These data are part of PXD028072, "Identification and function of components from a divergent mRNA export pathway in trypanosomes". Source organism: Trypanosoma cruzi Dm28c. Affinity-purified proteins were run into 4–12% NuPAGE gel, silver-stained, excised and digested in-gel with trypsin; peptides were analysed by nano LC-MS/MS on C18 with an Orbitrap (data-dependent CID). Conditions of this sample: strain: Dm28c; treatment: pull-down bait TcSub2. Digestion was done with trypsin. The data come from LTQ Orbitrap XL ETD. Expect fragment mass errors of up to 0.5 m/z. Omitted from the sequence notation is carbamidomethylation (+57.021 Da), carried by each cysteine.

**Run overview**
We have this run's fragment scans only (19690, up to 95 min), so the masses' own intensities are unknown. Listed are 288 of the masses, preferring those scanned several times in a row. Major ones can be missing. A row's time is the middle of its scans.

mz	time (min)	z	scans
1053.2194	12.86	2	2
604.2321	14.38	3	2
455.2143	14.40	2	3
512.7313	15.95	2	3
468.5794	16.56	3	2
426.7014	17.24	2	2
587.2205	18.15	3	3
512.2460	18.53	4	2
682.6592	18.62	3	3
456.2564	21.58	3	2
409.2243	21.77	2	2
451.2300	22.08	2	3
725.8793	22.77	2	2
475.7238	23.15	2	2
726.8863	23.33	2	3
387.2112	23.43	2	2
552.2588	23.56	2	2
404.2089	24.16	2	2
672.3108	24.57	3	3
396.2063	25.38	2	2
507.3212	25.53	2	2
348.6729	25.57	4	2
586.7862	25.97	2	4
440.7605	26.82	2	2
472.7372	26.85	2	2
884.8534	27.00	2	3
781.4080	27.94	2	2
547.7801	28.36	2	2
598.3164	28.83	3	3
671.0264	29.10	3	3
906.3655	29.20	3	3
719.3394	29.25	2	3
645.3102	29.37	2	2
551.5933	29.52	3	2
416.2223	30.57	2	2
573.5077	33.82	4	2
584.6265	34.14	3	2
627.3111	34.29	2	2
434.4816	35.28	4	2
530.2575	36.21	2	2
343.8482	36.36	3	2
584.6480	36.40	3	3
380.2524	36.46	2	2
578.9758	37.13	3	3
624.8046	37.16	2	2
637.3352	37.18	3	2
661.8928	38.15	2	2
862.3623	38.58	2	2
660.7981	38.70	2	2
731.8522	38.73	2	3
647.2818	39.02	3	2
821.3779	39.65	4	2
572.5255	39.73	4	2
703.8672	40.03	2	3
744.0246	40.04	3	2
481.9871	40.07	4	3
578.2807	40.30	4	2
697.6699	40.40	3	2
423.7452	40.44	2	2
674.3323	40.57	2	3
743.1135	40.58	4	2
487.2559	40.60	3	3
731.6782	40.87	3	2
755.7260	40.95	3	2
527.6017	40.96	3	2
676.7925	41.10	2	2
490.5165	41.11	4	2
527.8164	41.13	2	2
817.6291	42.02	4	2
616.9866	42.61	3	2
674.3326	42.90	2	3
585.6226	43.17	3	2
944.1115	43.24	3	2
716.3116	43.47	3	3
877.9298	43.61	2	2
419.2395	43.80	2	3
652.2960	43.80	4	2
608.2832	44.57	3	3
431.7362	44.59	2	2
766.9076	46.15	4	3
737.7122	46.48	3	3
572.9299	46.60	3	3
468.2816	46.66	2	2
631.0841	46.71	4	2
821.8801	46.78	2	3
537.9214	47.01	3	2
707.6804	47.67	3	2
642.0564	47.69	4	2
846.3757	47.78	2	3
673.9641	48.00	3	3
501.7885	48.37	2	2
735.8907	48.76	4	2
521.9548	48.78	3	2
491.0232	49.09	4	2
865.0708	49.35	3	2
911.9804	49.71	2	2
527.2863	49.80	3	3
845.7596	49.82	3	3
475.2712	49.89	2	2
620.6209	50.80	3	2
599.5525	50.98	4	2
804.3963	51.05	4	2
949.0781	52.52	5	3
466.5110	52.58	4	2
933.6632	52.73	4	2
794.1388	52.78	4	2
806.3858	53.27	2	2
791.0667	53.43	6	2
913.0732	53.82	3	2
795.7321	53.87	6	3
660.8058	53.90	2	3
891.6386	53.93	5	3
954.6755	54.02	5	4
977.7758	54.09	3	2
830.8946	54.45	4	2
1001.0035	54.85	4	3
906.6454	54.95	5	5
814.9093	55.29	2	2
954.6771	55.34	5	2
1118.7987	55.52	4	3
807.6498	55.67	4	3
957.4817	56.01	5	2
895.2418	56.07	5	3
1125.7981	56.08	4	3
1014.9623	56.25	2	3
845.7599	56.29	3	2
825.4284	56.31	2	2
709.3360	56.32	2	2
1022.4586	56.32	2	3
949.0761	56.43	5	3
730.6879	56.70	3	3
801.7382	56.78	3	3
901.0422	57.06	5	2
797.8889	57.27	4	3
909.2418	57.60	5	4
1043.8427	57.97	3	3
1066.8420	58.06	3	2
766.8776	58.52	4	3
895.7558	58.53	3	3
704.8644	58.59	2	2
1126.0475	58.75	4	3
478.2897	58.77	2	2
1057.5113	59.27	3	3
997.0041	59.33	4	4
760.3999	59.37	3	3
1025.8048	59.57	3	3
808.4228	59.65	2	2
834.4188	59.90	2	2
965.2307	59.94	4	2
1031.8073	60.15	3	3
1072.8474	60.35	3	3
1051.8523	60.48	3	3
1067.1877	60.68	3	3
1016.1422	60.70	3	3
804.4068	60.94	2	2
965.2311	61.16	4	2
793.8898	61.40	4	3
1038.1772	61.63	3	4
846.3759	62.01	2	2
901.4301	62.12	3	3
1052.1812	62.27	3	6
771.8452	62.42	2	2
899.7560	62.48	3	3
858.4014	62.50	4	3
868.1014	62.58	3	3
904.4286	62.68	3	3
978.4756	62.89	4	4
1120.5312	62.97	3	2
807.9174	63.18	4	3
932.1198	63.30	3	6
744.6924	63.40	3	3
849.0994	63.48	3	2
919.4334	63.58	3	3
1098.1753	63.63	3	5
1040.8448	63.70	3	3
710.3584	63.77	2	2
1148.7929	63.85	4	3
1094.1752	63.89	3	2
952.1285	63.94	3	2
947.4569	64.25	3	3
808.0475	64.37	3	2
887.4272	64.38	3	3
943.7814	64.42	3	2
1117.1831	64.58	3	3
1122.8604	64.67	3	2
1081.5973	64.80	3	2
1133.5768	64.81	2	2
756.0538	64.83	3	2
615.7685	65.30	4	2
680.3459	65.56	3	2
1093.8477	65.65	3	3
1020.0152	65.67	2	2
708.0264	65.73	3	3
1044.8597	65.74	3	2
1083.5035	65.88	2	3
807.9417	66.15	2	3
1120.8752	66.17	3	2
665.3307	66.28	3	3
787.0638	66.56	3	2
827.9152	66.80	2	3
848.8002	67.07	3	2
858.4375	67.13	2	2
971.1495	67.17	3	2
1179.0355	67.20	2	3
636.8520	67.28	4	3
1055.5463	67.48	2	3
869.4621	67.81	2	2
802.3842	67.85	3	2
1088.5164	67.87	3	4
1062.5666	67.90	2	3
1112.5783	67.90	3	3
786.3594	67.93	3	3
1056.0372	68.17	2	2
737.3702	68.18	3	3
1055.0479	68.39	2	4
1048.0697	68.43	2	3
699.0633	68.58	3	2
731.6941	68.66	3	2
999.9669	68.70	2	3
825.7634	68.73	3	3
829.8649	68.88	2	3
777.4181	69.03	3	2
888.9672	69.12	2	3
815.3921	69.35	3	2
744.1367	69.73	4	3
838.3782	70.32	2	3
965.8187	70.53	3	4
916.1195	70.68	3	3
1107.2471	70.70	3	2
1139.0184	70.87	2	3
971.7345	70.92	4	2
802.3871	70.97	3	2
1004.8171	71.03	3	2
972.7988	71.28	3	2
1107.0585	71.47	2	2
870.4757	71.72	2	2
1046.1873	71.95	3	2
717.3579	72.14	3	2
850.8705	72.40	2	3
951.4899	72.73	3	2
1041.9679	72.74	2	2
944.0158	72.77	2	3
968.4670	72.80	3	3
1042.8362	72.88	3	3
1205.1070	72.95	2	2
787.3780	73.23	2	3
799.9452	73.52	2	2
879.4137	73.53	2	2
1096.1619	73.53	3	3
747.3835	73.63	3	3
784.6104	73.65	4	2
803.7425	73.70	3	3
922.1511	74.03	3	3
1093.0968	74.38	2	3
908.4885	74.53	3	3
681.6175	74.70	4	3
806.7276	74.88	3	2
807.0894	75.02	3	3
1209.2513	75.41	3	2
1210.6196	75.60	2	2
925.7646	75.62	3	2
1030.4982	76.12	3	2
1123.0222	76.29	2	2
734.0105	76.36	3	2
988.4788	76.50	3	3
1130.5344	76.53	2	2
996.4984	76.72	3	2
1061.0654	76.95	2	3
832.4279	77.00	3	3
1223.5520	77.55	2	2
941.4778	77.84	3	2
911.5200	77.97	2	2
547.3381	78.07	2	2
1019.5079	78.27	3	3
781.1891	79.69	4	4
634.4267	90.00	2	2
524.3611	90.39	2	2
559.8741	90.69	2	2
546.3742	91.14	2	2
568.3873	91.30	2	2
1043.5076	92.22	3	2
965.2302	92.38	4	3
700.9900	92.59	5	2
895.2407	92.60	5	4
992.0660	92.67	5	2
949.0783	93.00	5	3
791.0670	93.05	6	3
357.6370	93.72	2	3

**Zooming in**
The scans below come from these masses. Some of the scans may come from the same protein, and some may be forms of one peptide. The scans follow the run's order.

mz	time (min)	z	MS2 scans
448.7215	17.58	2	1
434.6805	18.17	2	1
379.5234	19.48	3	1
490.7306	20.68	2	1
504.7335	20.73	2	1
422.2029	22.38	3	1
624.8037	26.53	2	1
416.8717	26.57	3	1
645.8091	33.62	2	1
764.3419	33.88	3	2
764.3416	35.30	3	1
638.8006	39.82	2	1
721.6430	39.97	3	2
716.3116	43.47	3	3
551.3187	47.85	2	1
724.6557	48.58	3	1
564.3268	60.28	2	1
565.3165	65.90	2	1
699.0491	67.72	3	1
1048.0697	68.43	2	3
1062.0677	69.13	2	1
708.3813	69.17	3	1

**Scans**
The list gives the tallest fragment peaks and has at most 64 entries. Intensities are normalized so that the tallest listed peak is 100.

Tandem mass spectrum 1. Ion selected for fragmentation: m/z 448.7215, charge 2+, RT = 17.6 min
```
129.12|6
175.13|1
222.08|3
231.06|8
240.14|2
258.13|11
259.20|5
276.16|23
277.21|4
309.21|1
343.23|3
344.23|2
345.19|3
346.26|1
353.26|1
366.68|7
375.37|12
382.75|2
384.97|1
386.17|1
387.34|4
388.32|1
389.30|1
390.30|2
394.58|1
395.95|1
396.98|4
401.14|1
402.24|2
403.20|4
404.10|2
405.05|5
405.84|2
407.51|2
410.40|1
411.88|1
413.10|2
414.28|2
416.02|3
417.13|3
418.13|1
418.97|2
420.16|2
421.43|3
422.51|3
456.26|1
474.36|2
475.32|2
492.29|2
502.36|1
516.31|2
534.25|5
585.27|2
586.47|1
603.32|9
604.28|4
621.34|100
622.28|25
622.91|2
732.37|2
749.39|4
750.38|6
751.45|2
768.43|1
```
What each peak is: 534.25 [y4], 749.39 [y6], 375.37 [y6²⁺], 492.29 [b4], 750.38 [b6], 129.12 [y1-H2O], 345.19 [b3-H2O], 258.13 [b2-H2O or y2-H2O], 276.16 [y2 or b2], 603.32 [b5-H2O or y5-H2O], 621.34 [y5 or b5], 751.45 [b6 13C]
Proposed peptides:
1. FKSEEEK (prob. 95%)

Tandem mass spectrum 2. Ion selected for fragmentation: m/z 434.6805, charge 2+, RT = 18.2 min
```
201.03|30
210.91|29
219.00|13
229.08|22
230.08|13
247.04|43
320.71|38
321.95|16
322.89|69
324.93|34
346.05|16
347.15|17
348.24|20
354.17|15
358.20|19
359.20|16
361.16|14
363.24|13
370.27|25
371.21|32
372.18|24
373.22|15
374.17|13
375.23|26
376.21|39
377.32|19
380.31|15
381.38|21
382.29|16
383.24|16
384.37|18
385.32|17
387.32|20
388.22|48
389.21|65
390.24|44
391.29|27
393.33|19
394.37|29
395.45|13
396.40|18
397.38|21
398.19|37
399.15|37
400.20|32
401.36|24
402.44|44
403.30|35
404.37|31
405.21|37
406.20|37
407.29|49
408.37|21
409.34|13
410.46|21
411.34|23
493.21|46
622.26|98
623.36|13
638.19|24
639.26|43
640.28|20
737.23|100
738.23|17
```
What each peak is: 493.21 [y4], 622.26 [y5], 737.23 [y6], 247.04 [b2], 376.21 [b3], 229.08 [b2-H2O], 219.00 [a2], 623.36 [y5 13C], 738.23 [y6 13C]
Proposed peptides:
1. MDEAM[Oxidation]QK (prob. 35%)

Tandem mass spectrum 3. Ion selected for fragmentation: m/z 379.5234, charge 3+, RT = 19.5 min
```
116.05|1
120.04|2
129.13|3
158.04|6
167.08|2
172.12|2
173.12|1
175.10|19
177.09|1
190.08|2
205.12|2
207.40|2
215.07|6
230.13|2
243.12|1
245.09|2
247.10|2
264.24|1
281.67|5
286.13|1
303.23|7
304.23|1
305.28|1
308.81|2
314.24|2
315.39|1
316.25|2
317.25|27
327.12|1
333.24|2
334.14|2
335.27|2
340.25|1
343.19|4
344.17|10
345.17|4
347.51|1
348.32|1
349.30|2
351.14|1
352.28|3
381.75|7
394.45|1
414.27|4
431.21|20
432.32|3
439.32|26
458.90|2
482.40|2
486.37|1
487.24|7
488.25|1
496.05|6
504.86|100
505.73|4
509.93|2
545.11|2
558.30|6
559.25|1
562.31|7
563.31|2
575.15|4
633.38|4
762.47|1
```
What each peak is: 175.10 [y1], 303.23 [y2], 431.21 [y3], 562.31 [y4], 281.67 [y4²⁺], 633.38 [y5], 317.25 [y5²⁺], 381.75 [y6²⁺], 439.32 [y7²⁺], 504.86 [y8²⁺], 575.15 [b5], 158.04 [y1-NH3], 414.27 [y3-NH3], 432.32 [y3 13C], 563.31 [y4 13C]
Proposed peptides:
1. KMDEAMQKR (prob. 99%)

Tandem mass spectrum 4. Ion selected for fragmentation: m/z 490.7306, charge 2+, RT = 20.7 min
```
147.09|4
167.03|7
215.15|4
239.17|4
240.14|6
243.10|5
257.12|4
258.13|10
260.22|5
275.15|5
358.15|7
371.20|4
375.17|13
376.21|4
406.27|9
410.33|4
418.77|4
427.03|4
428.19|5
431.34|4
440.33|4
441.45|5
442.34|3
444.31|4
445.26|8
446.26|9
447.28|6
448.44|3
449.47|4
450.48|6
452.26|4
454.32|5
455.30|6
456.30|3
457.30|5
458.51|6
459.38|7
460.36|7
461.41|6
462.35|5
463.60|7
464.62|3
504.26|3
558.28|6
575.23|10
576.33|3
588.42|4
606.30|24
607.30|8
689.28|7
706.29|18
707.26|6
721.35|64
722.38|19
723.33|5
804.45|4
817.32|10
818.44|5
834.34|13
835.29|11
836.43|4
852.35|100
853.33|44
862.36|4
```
Compared with scan 3, this peptide measures about 156.10 Da lighter. Shared peaks include that scan's b5. Moved by the same mass: that scan's y2 to 147.09 (y1 here), y3 to 275.15 (y2 here), y4 to 406.27 (y3 here).
What each peak is: 147.09 [y1], 275.15 [y2], 406.27 [y3], 606.30 [y5], 721.35 [y6], 852.35 [y7], 260.22 [b2], 375.17 [b3], 504.26 [b4], 575.23 [b5], 706.29 [b6], 834.34 [b7], 257.12 [y2-H2O], 258.13 [y2-NH3], 243.10 [b2-NH3], 358.15 [b3-NH3], 558.28 [b5-NH3], 689.28 [b6-NH3], 817.32 [b7-NH3], 376.21 [b3 13C], 576.33 [b5 13C], 607.30 [y5 13C], 707.26 [b6 13C], 722.38 [y6 13C], 818.44 [b7-NH3 13C], 853.33 [y7 13C]
Proposed peptides:
1. KMDEAMQK (prob. 99%)

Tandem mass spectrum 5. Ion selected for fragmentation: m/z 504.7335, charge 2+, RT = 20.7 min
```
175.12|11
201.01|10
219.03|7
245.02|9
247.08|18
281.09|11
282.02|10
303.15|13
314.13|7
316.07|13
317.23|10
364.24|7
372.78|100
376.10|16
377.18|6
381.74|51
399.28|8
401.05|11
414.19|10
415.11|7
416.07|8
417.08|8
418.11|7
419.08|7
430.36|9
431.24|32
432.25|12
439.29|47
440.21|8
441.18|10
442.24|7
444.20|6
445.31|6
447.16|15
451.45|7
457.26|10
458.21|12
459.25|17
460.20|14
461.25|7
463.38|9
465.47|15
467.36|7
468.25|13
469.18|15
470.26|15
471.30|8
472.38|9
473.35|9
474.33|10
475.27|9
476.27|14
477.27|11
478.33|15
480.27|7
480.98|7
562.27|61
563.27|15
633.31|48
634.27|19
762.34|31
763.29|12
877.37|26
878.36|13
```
Compared with scan 3, the neutral mass is about 128.10 Da lighter. Recurring here: scan 3's y1, y2, y3, y4, y5, y6²⁺ and y7²⁺. Moved by the same mass: scan 3's b5 to 447.16 (b4 here).
What each peak is: 175.12 [y1], 303.15 [y2], 431.24 [y3], 562.27 [y4], 633.31 [y5], 762.34 [y6], 381.74 [y6²⁺], 877.37 [y7], 439.29 [y7²⁺], 247.08 [b2], 376.10 [b3], 447.16 [b4], 414.19 [y3-NH3], 372.78 [y6-H2O²⁺], 219.03 [a2], 419.08 [a4], 432.25 [y3 13C], 563.27 [y4 13C], 634.27 [y5 13C], 763.29 [y6 13C], 878.36 [y7 13C]
Proposed peptides:
1. MDEAMQKR (prob. 99%)

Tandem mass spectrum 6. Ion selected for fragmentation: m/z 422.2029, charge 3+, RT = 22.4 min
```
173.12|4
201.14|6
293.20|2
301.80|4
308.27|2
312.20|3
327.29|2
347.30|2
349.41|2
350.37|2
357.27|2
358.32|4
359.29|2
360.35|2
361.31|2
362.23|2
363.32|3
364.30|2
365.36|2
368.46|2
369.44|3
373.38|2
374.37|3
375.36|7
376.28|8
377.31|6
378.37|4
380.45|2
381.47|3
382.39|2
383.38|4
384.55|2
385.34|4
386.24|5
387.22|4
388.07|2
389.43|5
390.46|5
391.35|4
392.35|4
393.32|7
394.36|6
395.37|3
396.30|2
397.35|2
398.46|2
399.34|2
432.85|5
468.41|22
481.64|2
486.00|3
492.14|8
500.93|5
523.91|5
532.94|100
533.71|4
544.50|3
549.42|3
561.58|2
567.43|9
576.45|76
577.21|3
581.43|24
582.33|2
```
What each peak is: 468.41 [y8²⁺], 532.94 [y9²⁺], 576.45 [y10²⁺], 201.14 [b2], 376.28 [y3-NH3], 567.43 [y10-H2O²⁺]
Proposed peptides:
1. LSEADREAM[Oxidation]AR (prob. 98%)

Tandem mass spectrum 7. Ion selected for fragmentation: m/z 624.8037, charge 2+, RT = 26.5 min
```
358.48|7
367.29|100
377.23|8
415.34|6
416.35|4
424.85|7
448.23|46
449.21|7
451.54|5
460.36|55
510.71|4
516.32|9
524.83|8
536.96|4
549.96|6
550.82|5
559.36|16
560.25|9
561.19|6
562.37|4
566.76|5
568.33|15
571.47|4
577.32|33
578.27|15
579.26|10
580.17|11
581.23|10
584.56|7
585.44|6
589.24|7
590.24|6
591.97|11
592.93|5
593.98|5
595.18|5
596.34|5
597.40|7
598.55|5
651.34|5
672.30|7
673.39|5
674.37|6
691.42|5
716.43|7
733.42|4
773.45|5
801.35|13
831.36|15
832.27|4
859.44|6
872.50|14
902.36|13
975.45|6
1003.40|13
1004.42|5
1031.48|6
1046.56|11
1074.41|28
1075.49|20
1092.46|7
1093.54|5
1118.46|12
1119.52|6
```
Against scan 6, this peptide measures about 15.99 Da lighter. Moved by the same mass, divided by the ion's charge: scan 6's y8²⁺ to 460.36, y9²⁺ to 524.83, y10²⁺ to 568.33.
What each peak is: 377.23 [y3], 448.23 [y4], 577.32 [y5], 733.42 [y6], 367.29 [y6²⁺], 460.36 [y8²⁺], 524.83 [y9²⁺], 568.33 [y10²⁺], 516.32 [b5], 672.30 [b6], 801.35 [b7], 872.50 [b8], 1003.40 [b9], 1074.41 [b10], 716.43 [y6-NH3], 831.36 [y7-NH3], 902.36 [y8-NH3], 1031.48 [y9-NH3], 1118.46 [y10-NH3], 1046.56 [a10], 559.36 [y5-H2O or y10-H2O²⁺], 449.21 [y4 13C], 578.27 [y5 13C], 832.27 [y7-NH3 13C], 1004.42 [b9 13C], 1075.49 [b10 13C], 1119.52 [y10-NH3 13C]
Proposed peptides:
1. LSEADREAMAR (prob. 99%)

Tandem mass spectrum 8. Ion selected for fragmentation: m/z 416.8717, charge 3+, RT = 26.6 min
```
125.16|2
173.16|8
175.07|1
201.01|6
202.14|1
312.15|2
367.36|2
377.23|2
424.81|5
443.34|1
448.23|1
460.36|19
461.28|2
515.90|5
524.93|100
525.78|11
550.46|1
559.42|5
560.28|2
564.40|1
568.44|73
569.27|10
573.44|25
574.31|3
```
The same neutral mass as scan 7, at another charge and at about the same time. Shared peaks include that scan's y3, y6²⁺, y8²⁺, y9²⁺ and y10²⁺.
What each peak is: 377.23 [y3], 367.36 [y6²⁺], 424.81 [y7²⁺], 460.36 [y8²⁺], 524.93 [y9²⁺], 568.44 [y10²⁺], 201.01 [b2], 312.15 [b3-H2O], 173.16 [a2]
Proposed peptides:
1. LSEADREAMAR (prob. 99%)

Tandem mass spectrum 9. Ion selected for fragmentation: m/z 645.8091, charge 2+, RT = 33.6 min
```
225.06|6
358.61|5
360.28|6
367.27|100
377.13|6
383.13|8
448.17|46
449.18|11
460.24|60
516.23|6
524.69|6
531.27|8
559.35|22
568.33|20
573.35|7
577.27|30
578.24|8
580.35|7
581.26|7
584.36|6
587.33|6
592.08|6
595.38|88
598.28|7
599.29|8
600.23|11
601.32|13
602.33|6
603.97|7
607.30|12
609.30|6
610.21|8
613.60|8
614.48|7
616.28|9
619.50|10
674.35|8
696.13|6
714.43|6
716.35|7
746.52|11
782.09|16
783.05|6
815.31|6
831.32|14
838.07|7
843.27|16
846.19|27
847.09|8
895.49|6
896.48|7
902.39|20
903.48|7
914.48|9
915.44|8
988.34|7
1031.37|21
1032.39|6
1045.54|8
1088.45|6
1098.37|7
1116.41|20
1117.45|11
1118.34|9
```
Relative to scan 8, this peptide measures about 42.01 Da heavier. The peaks in common include that scan's y3, y6²⁺, y8²⁺, y9²⁺ and y10²⁺.
What each peak is: 377.13 [y3], 448.17 [y4], 577.27 [y5], 367.27 [y6²⁺], 460.24 [y8²⁺], 524.69 [y9²⁺], 568.33 [y10²⁺], 714.43 [b6], 843.27 [b7], 914.48 [b8], 1045.54 [b9], 1116.41 [b10], 716.35 [y6-NH3], 831.32 [y7-NH3], 902.39 [y8-NH3], 1031.37 [y9-NH3], 225.06 [b2-H2O], 896.48 [b8-H2O], 1098.37 [b10-H2O], 815.31 [a7], 1088.45 [a10], 449.18 [y4 13C], 578.24 [y5 13C], 903.48 [y8-NH3 13C], 1032.39 [y9-NH3 13C]
Proposed peptides:
1. [Acetyl]-LSEADREAMAR (prob. 90%)

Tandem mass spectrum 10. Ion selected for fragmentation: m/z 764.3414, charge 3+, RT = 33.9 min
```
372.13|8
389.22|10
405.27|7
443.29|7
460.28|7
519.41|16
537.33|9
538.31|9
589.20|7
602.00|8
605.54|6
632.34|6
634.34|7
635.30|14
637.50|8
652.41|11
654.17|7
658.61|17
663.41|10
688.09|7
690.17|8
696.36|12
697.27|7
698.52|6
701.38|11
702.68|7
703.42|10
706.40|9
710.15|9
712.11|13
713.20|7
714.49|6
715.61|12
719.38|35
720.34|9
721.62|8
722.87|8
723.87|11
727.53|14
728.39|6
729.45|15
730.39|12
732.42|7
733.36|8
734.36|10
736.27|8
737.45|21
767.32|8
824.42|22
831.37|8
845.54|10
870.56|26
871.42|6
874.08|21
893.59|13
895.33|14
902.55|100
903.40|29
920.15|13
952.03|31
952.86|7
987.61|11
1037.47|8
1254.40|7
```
What each peak is: 537.33 [y4], 652.41 [y5], 767.32 [y6], 824.42 [y7], 895.33 [y8], 1037.47 [y10], 605.54 [y12²⁺], 719.38 [y15²⁺], 845.54 [y17²⁺], 874.08 [y18²⁺], 902.55 [y19²⁺], 952.03 [y20²⁺], 987.61 [y21²⁺], 389.22 [b4], 1254.40 [b14], 663.41 [b15²⁺], 734.36 [b17²⁺], 519.41 [y10²⁺ or y4-H2O], 635.30 [y5-NH3 or y20³⁺], 893.59 [y19-H2O²⁺ or b10-H2O]
Proposed peptides:
1. FGLAVGGHN[Deamidated]GNGGDAAAGDDSM[Oxidation]RK (prob. 80%)
2. FGLAVGGHNGN[Deamidated]GGDAAAGDDSM[Oxidation]RK (prob. 15%)

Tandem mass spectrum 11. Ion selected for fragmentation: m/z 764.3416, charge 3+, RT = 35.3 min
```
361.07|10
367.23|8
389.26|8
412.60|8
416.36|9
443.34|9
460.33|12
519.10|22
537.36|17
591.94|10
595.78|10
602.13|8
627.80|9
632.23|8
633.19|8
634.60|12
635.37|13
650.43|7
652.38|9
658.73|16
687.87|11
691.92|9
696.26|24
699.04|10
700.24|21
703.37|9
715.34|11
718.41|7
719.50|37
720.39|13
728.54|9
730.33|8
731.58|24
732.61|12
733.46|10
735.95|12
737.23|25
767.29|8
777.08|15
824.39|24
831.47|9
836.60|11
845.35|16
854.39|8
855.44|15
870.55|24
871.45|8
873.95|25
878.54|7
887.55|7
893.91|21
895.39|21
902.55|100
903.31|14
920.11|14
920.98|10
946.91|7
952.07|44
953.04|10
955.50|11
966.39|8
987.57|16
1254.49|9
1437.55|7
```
What each peak is: 537.36 [y4], 652.38 [y5], 767.29 [y6], 824.39 [y7], 412.60 [y7²⁺], 895.39 [y8], 966.39 [y9], 1437.55 [y15], 719.50 [y15²⁺], 777.08 [y16²⁺], 845.35 [y17²⁺], 873.95 [y18²⁺], 902.55 [y19²⁺], 952.07 [y20²⁺], 987.57 [y21²⁺], 389.26 [b4], 854.39 [b9], 1254.49 [b14], 627.80 [b14²⁺], 699.04 [b16²⁺], 460.33 [a5], 602.13 [y19³⁺ or b7], 635.37 [y5-NH3 or y20³⁺]
Proposed peptides:
1. FGLAVGGHN[Deamidated]GNGGDAAAGDDSM[Oxidation]RK (prob. 95%)

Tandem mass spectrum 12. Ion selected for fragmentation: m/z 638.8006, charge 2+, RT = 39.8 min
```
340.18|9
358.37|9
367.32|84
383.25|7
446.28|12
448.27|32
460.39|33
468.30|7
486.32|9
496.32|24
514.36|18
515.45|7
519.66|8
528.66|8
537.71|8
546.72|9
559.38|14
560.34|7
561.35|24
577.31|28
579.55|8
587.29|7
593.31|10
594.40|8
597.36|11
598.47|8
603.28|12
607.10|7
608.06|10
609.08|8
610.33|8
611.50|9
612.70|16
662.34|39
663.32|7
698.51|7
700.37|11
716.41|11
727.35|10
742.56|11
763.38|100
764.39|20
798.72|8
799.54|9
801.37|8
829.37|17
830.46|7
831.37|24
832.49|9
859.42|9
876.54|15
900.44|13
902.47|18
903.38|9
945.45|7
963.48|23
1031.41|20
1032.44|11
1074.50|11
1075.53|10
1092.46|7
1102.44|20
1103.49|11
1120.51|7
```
Against scan 7, this peptide measures about 27.99 Da heavier. The peaks in common include that scan's y4, y5, y6²⁺ and y8²⁺. Shifted by that mass: scan 7's b6 to 700.37, b7 to 829.37, b8 to 900.44, b9 to 1031.41, b10 to 1102.44.
What each peak is: 448.27 [y4], 577.31 [y5], 367.32 [y6²⁺], 460.39 [y8²⁺], 700.37 [b6], 829.37 [b7], 900.44 [b8], 1031.41 [b9], 1102.44 [b10], 716.41 [y6-NH3], 831.37 [y7-NH3], 902.47 [y8-NH3], 340.18 [b3-H2O], 801.37 [a7], 1074.50 [a10], 832.49 [y7-NH3 13C], 903.38 [y8-NH3 13C], 1032.44 [b9 13C], 1103.49 [b10 13C]
Proposed peptides:
1. [Formyl]-LSEADREAMAR (prob. 60%)
2. LS[Formyl]EADREAMAR (prob. 25%)

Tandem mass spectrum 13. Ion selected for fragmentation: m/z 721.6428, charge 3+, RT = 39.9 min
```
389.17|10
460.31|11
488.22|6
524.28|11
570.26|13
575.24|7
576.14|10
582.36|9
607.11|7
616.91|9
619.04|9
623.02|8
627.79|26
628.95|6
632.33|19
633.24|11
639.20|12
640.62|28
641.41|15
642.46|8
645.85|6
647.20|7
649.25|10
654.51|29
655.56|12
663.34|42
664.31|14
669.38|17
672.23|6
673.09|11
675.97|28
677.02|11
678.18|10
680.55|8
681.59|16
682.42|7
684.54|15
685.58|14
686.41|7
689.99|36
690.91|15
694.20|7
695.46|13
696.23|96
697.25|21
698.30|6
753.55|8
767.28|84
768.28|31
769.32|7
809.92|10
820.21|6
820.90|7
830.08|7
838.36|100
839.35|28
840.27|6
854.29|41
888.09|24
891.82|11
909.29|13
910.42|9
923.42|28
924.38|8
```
Compared with scan 11, the neutral mass is about 128.10 Da lighter. Recurring here: that scan's b4. Shifted by that mass: that scan's y5 to 524.28 (y4 here), y6 to 639.20 (y5 here), y7 to 696.23 (y6 here), y8 to 767.28 (y7 here), y9 to 838.36 (y8 here).
What each peak is: 524.28 [y4], 639.20 [y5], 696.23 [y6], 767.28 [y7], 838.36 [y8], 909.29 [y9], 809.92 [y17²⁺], 888.09 [y19²⁺], 923.42 [y20²⁺], 389.17 [b4], 488.22 [b5], 663.34 [b15²⁺], 689.99 [b16-H2O²⁺], 697.25 [y6 13C], 768.28 [y7 13C], 839.35 [y8 13C]
Proposed peptides:
1. FGLAVGGHNGN[Deamidated]GGDAAAGDDSM[Oxidation]R (prob. 55%)
2. FGLAVGGHN[Deamidated]GNGGDAAAGDDSM[Oxidation]R (prob. 35%)

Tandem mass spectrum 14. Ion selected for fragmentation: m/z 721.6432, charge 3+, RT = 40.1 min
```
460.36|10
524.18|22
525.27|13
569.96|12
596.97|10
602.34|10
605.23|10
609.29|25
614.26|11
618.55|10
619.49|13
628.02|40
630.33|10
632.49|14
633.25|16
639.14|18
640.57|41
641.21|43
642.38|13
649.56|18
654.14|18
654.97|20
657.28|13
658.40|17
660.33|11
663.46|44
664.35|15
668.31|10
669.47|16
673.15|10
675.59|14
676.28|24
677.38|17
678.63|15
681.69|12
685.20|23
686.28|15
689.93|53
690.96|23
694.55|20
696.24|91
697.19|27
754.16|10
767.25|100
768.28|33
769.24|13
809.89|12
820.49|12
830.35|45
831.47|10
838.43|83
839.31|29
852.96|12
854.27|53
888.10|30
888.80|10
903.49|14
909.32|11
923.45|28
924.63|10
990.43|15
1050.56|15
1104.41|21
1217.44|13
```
Compared with scan 11, this peptide measures about 128.10 Da lighter. The peaks in common include that scan's b9 and b14²⁺. Moved by the same mass, divided by the ion's charge: that scan's y5 to 524.18 (y4 here), y6 to 639.14 (y5 here), y7 to 696.24 (y6 here), y8 to 767.25 (y7 here), y18²⁺ to 809.89 (y17²⁺ here).
What each peak is: 524.18 [y4], 639.14 [y5], 696.24 [y6], 767.25 [y7], 909.32 [y9], 809.89 [y17²⁺], 888.10 [y19²⁺], 923.45 [y20²⁺], 602.34 [b7], 854.27 [b9], 628.02 [b14²⁺], 663.46 [b15²⁺], 820.49 [b19²⁺], 689.93 [b16-H2O²⁺], 838.43 [y18²⁺ or y8], 697.19 [y6 13C], 768.28 [y7 13C]
Proposed peptides:
1. FGLAVGGHN[Deamidated]GNGGDAAAGDDSM[Oxidation]R (prob. 60%)
2. FGLAVGGHNGN[Deamidated]GGDAAAGDDSM[Oxidation]R (prob. 30%)

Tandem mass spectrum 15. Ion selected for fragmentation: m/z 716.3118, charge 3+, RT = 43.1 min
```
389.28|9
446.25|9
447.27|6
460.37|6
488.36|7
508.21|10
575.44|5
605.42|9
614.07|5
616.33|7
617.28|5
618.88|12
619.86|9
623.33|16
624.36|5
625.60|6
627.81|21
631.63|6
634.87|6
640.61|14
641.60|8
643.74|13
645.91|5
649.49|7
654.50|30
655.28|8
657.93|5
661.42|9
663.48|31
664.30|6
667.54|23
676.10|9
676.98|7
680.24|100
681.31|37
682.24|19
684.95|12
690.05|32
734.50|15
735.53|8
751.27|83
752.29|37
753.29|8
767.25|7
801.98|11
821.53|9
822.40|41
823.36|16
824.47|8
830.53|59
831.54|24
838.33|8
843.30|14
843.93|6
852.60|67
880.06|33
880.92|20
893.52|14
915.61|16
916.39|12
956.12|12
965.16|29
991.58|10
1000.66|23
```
Against scan 11, this peptide measures about 144.09 Da lighter. Recurring here: that scan's b4 and b14²⁺. Shifted by that mass: that scan's y5 to 508.21 (y4 here), y6 to 623.33 (y5 here), y7 to 680.24 (y6 here), y8 to 751.27 (y7 here), y9 to 822.40 (y8 here).
What each peak is: 508.21 [y4], 623.33 [y5], 680.24 [y6], 751.27 [y7], 822.40 [y8], 801.98 [y17²⁺], 830.53 [y18²⁺], 880.06 [y19²⁺], 915.61 [y20²⁺], 1000.66 [y22²⁺], 667.54 [y22³⁺], 389.28 [b4], 488.36 [b5], 627.81 [b14²⁺], 663.48 [b15²⁺], 734.50 [b17²⁺], 654.50 [b15-H2O²⁺], 690.05 [b16-H2O²⁺], 618.88 [y13²⁺ or b14-H2O²⁺], 893.52 [y9 or b10-H2O], 624.36 [y5 13C], 681.31 [y6 13C], 752.29 [y7 13C], 823.36 [y8 13C]
Proposed peptides:
1. FGLAVGGHN[Deamidated]GNGGDAAAGDDSMR (prob. 50%)
2. FGLAVGGHNGN[Deamidated]GGDAAAGDDSMR (prob. 40%)

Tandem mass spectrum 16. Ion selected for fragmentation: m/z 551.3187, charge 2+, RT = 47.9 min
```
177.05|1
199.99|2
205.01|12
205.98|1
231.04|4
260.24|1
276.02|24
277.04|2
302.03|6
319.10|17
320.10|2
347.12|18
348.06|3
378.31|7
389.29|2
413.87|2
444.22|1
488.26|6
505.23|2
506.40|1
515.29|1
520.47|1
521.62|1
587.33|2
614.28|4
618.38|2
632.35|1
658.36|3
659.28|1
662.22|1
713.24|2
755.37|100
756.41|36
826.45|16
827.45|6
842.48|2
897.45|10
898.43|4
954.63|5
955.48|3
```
What each peak is: 389.29 [y3], 488.26 [y4], 587.33 [y5], 658.36 [y6], 755.37 [y7], 378.31 [y7²⁺], 826.45 [y8], 413.87 [y8²⁺], 897.45 [y9], 954.63 [y10], 205.01 [b2], 276.02 [b3], 347.12 [b4], 444.22 [b5], 614.28 [b7], 955.48 [b10], 319.10 [a4], 659.28 [y6 13C], 756.41 [y7 13C], 827.45 [y8 13C], 898.43 [y9 13C]
Proposed peptides:
1. FGAAPAVVELK (prob. 99%)

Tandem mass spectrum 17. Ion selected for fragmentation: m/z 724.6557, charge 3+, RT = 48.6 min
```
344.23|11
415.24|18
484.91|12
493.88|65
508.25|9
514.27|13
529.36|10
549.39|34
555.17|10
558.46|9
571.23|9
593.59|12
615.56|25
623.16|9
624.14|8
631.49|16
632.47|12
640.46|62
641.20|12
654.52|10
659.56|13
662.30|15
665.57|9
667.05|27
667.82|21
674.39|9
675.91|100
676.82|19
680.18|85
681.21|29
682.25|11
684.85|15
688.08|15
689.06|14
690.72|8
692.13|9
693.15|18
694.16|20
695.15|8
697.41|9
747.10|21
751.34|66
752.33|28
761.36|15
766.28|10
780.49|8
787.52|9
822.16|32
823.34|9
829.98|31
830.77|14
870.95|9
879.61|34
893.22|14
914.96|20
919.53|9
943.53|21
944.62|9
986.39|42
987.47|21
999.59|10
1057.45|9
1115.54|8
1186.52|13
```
What each peak is: 508.25 [y4], 623.16 [y5], 680.18 [y6], 751.34 [y7], 822.16 [y8], 893.22 [y9], 829.98 [y18²⁺], 879.61 [y19²⁺], 914.96 [y20²⁺], 344.23 [b3], 415.24 [b4], 514.27 [b5], 571.23 [b6], 640.46 [b14²⁺], 675.91 [b15²⁺], 747.10 [b17²⁺], 999.59 [b22²⁺], 662.30 [y6-H2O], 919.53 [b10-NH3], 631.49 [b14-H2O²⁺], 667.05 [b15-H2O²⁺ or y22³⁺], 681.21 [y6 13C], 752.33 [y7 13C], 823.34 [y8 13C]
Proposed peptides:
1. [Delta:H(2)C(2)]-FGLAVGGHNGNGGDAAAGDDSMR (prob. 90%)

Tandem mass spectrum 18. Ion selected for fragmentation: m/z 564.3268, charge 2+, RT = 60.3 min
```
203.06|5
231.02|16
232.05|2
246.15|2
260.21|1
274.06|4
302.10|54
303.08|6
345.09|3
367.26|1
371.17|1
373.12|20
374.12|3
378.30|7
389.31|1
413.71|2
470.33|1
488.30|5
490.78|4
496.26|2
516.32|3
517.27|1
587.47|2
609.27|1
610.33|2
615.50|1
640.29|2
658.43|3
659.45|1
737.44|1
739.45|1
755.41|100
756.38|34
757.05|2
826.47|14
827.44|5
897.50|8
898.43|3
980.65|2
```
What each peak is: none made
Proposed peptides: no reliable match

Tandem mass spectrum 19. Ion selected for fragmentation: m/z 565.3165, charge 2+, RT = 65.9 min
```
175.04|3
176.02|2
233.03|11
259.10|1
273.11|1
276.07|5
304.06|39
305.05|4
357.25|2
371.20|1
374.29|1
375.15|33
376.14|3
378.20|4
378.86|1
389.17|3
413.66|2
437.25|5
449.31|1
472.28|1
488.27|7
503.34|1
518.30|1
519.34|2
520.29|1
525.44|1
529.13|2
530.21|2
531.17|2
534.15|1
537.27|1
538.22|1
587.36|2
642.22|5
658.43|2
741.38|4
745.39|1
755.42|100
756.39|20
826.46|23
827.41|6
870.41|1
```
Against scan 16, the neutral mass is about 28.00 Da heavier. Shared peaks include that scan's y3, y4, y7, y7²⁺, y8 and y8²⁺. Moved by the same mass: scan 16's b2 to 233.03, b3 to 304.06, b4 to 375.15, b7 to 642.22.
What each peak is: 389.17 [y3], 488.27 [y4], 755.42 [y7], 378.20 [y7²⁺], 826.46 [y8], 413.66 [y8²⁺], 233.03 [b2], 304.06 [b3], 375.15 [b4], 642.22 [b7], 741.38 [b8], 276.07 [a3], 376.14 [b4 13C], 756.39 [y7 13C], 827.41 [y8 13C]
Proposed peptides:
1. [Formyl]-FGAAPAVVELK (prob. 90%)

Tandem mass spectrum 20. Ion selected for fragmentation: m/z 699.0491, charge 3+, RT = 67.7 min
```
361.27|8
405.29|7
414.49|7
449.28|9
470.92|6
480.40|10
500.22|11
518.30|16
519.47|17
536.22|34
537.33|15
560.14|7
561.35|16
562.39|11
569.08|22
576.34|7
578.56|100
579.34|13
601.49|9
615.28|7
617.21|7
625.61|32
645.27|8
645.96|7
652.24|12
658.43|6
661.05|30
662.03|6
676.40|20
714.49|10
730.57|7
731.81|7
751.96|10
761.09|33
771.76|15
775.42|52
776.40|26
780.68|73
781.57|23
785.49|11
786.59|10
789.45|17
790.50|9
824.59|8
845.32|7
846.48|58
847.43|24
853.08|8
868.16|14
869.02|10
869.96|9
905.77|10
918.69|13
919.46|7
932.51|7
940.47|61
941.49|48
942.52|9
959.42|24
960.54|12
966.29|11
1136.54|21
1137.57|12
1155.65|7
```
What each peak is: 361.27 [y3], 561.35 [y5], 676.40 [y6], 775.42 [y7], 846.48 [y8], 959.42 [y9], 480.40 [y9²⁺], 1155.65 [y11], 578.56 [y11²⁺], 780.68 [y15²⁺], 536.22 [b5], 940.47 [b9], 519.47 [b10²⁺], 1136.54 [b11], 569.08 [b11²⁺], 625.61 [b12²⁺], 661.05 [b13²⁺], 868.16 [b17²⁺], 918.69 [b18²⁺], 658.43 [y6-H2O], 518.30 [b5-H2O], 615.28 [b6-H2O], 537.33 [b5 13C], 776.40 [y7 13C], 847.43 [y8 13C], 960.54 [y9 13C], 1137.57 [b11 13C]
Proposed peptides:
1. FGTTEPPPLPVLAVDEATLK (prob. 99%)

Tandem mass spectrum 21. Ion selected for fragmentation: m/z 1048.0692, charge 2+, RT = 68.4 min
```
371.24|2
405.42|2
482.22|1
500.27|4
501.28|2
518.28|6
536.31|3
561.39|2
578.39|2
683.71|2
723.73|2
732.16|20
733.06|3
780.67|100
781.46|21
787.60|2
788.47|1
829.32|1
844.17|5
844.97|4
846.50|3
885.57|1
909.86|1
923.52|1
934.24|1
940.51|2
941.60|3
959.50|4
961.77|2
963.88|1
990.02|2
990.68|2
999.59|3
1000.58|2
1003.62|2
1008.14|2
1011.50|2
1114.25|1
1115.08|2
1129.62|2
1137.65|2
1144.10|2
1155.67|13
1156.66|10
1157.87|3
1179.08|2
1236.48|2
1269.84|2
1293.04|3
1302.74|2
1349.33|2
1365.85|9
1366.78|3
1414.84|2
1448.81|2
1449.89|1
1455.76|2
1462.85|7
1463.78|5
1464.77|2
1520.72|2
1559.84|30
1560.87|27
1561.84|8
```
The same neutral mass as scan 20, in a different charge state. The peaks in common include that scan's b5, b9, y8, y9, y11, y11²⁺ and y15²⁺.
What each peak is: 846.50 [y8], 959.50 [y9], 1155.67 [y11], 578.39 [y11²⁺], 1365.85 [y13], 683.71 [y13²⁺], 1462.85 [y14], 732.16 [y14²⁺], 1559.84 [y15], 780.67 [y15²⁺], 536.31 [b5], 940.51 [b9], 941.60 [y9-H2O], 518.28 [b5-H2O], 1302.74 [b13-H2O], 1156.66 [y11 13C], 1366.78 [y13 13C], 1463.78 [y14 13C], 1560.87 [y15 13C]
Proposed peptides:
1. FGTTEPPPLPVLAVDEATLK (prob. 90%)

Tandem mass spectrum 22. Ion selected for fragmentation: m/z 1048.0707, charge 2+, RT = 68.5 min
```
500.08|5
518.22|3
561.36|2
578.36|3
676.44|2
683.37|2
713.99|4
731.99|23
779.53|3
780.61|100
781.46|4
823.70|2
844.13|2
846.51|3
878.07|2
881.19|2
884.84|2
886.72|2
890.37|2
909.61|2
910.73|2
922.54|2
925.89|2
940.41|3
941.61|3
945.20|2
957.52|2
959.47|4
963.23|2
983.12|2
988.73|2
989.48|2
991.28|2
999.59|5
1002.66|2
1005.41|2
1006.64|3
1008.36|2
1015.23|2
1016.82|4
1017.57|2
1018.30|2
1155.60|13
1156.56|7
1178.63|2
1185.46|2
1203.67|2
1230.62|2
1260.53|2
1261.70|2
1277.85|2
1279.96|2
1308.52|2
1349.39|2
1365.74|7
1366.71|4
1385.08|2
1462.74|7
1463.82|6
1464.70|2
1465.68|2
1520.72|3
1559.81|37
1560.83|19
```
The same neutral mass as scan 20, at another charge. The peaks in common include that scan's b9, y5, y8, y9, y11, y11²⁺ and y15²⁺.
What each peak is: 561.36 [y5], 846.51 [y8], 959.47 [y9], 1155.60 [y11], 578.36 [y11²⁺], 1365.74 [y13], 683.37 [y13²⁺], 1462.74 [y14], 731.99 [y14²⁺], 1559.81 [y15], 780.61 [y15²⁺], 940.41 [b9], 518.22 [b5-H2O], 922.54 [b9-H2O], 1156.56 [y11 13C], 1366.71 [y13 13C], 1463.82 [y14 13C], 1560.83 [y15 13C]
Proposed peptides:
1. FGTTEPPPLPVLAVDEATLK (prob. 90%)

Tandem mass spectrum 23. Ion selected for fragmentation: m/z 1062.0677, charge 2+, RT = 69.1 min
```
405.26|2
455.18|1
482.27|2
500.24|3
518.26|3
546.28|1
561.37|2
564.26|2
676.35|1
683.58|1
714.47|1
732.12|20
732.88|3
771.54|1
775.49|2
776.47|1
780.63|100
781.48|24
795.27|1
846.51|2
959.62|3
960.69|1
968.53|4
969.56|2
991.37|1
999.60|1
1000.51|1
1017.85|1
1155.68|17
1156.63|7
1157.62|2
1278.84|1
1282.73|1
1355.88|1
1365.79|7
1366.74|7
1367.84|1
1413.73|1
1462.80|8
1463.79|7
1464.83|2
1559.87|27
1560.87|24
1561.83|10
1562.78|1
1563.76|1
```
What each peak is: 561.37 [y5], 676.35 [y6], 775.49 [y7], 846.51 [y8], 959.62 [y9], 1155.68 [y11], 1365.79 [y13], 1462.80 [y14], 732.12 [y14²⁺], 1559.87 [y15], 780.63 [y15²⁺], 968.53 [b9], 776.47 [y7 13C], 960.69 [y9 13C], 969.56 [b9 13C], 1156.63 [y11 13C], 1366.74 [y13 13C], 1463.79 [y14 13C], 1560.87 [y15 13C]
Proposed peptides:
1. [Formyl]-FGTTEPPPLPVLAVDEATLK (prob. 20%)
2. FGT[Formyl]TEPPPLPVLAVDEATLK (prob. 10%)
3. FGTT[Formyl]EPPPLPVLAVDEATLK (prob. 10%)

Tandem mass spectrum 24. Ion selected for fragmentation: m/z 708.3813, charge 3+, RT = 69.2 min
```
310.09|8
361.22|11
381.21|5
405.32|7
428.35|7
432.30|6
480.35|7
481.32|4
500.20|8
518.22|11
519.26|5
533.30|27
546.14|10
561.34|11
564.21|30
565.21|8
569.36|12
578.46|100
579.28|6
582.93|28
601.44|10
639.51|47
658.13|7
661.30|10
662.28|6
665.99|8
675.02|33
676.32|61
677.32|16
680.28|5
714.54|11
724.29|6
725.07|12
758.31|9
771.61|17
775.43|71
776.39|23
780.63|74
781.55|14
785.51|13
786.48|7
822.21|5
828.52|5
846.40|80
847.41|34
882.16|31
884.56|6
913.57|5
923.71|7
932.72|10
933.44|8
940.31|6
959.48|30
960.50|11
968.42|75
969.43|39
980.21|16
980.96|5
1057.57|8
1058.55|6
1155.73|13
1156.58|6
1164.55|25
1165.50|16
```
What each peak is: 361.22 [y3], 432.30 [y4], 561.34 [y5], 676.32 [y6], 775.43 [y7], 846.40 [y8], 959.48 [y9], 480.35 [y9²⁺], 1155.73 [y11], 578.46 [y11²⁺], 780.63 [y15²⁺], 564.21 [b5], 661.30 [b6], 758.31 [b7], 968.42 [b9], 533.30 [b10²⁺], 1164.55 [b11], 582.93 [b11²⁺], 639.51 [b12²⁺], 675.02 [b13²⁺], 724.29 [b14²⁺], 882.16 [b17²⁺], 932.72 [b18²⁺], 569.36 [y11-H2O²⁺], 771.61 [y15-H2O²⁺], 546.14 [b5-H2O], 665.99 [b13-H2O²⁺], 980.21 [b19-H2O²⁺], 565.21 [b5 13C], 677.32 [y6 13C], 776.39 [y7 13C], 847.41 [y8 13C], 960.50 [y9 13C], 969.43 [b9 13C], 1156.58 [y11 13C], 1165.50 [b11 13C]
Proposed peptides:
1. [Formyl]-FGTTEPPPLPVLAVDEATLK (prob. 35%)
2. FGT[Formyl]TEPPPLPVLAVDEATLK (prob. 25%)
3. FGTT[Formyl]EPPPLPVLAVDEATLK (prob. 25%)

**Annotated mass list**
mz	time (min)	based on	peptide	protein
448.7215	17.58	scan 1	FKSEEEK	Uncharacterized protein (A0A2V2VIN4)
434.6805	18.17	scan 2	MDEAM[Oxidation]QK (only a guess)	Uncharacterized protein (A0A2V2VIN4), if the peptide is right
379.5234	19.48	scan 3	KMDEAMQKR	Uncharacterized protein (A0A2V2VIN4)
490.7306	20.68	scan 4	KMDEAMQK	Uncharacterized protein (A0A2V2VIN4)
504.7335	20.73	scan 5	MDEAMQKR	Uncharacterized protein (A0A2V2VIN4)
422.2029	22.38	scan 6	LSEADREAM[Oxidation]AR	Uncharacterized protein (A0A2V2VIN4)
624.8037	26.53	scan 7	LSEADREAMAR	Uncharacterized protein (A0A2V2VIN4)
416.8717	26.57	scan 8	LSEADREAMAR	Uncharacterized protein (A0A2V2VIN4)
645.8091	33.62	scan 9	[Acetyl]-LSEADREAMAR	Uncharacterized protein (A0A2V2VIN4)
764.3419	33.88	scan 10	FGLAVGGHN[Deamidated]GNGGDAAAGDDSM[Oxidation]RK (site uncertain)	Uncharacterized protein (A0A2V2VIN4)
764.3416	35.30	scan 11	FGLAVGGHN[Deamidated]GNGGDAAAGDDSM[Oxidation]RK	Uncharacterized protein (A0A2V2VIN4)
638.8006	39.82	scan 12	[Formyl]-LSEADREAMAR (site uncertain)	Uncharacterized protein (A0A2V2VIN4)
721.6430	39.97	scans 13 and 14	FGLAVGGHN[Deamidated]GNGGDAAAGDDSM[Oxidation]R (site uncertain)	Uncharacterized protein (A0A2V2VIN4)
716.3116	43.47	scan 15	FGLAVGGHN[Deamidated]GNGGDAAAGDDSMR (site uncertain)	Uncharacterized protein (A0A2V2VIN4)
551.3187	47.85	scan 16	FGAAPAVVELK	Uncharacterized protein (A0A2V2VIN4)
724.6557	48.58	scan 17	[Delta:H(2)C(2)]-FGLAVGGHNGNGGDAAAGDDSMR	Uncharacterized protein (A0A2V2VIN4)
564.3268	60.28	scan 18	not assigned	-
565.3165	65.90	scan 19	[Formyl]-FGAAPAVVELK	Uncharacterized protein (A0A2V2VIN4)
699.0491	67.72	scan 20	FGTTEPPPLPVLAVDEATLK	Uncharacterized protein (A0A2V2VIN4)
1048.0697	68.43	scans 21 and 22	FGTTEPPPLPVLAVDEATLK	Uncharacterized protein (A0A2V2VIN4)
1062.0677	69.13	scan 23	[Formyl]-FGTTEPPPLPVLAVDEATLK (only a guess)	Uncharacterized protein (A0A2V2VIN4), if the peptide is right
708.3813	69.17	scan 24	[Formyl]-FGTTEPPPLPVLAVDEATLK (site uncertain)	Uncharacterized protein (A0A2V2VIN4)

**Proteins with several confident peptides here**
- Scans 1, 3, 4, 5, 6, 7, 8, 9, 10, 11, 12, 13, 14, 15, 16, 17, 19, 20, 21, 22 and 24: 9 peptides of Uncharacterized protein (C4B63_22g183, A0A2V2VIN4). These scans cover residues 80-103, 108-127, 133-148 and 152-173 of its 181 residues. Scans 2 and 23 may belong here too.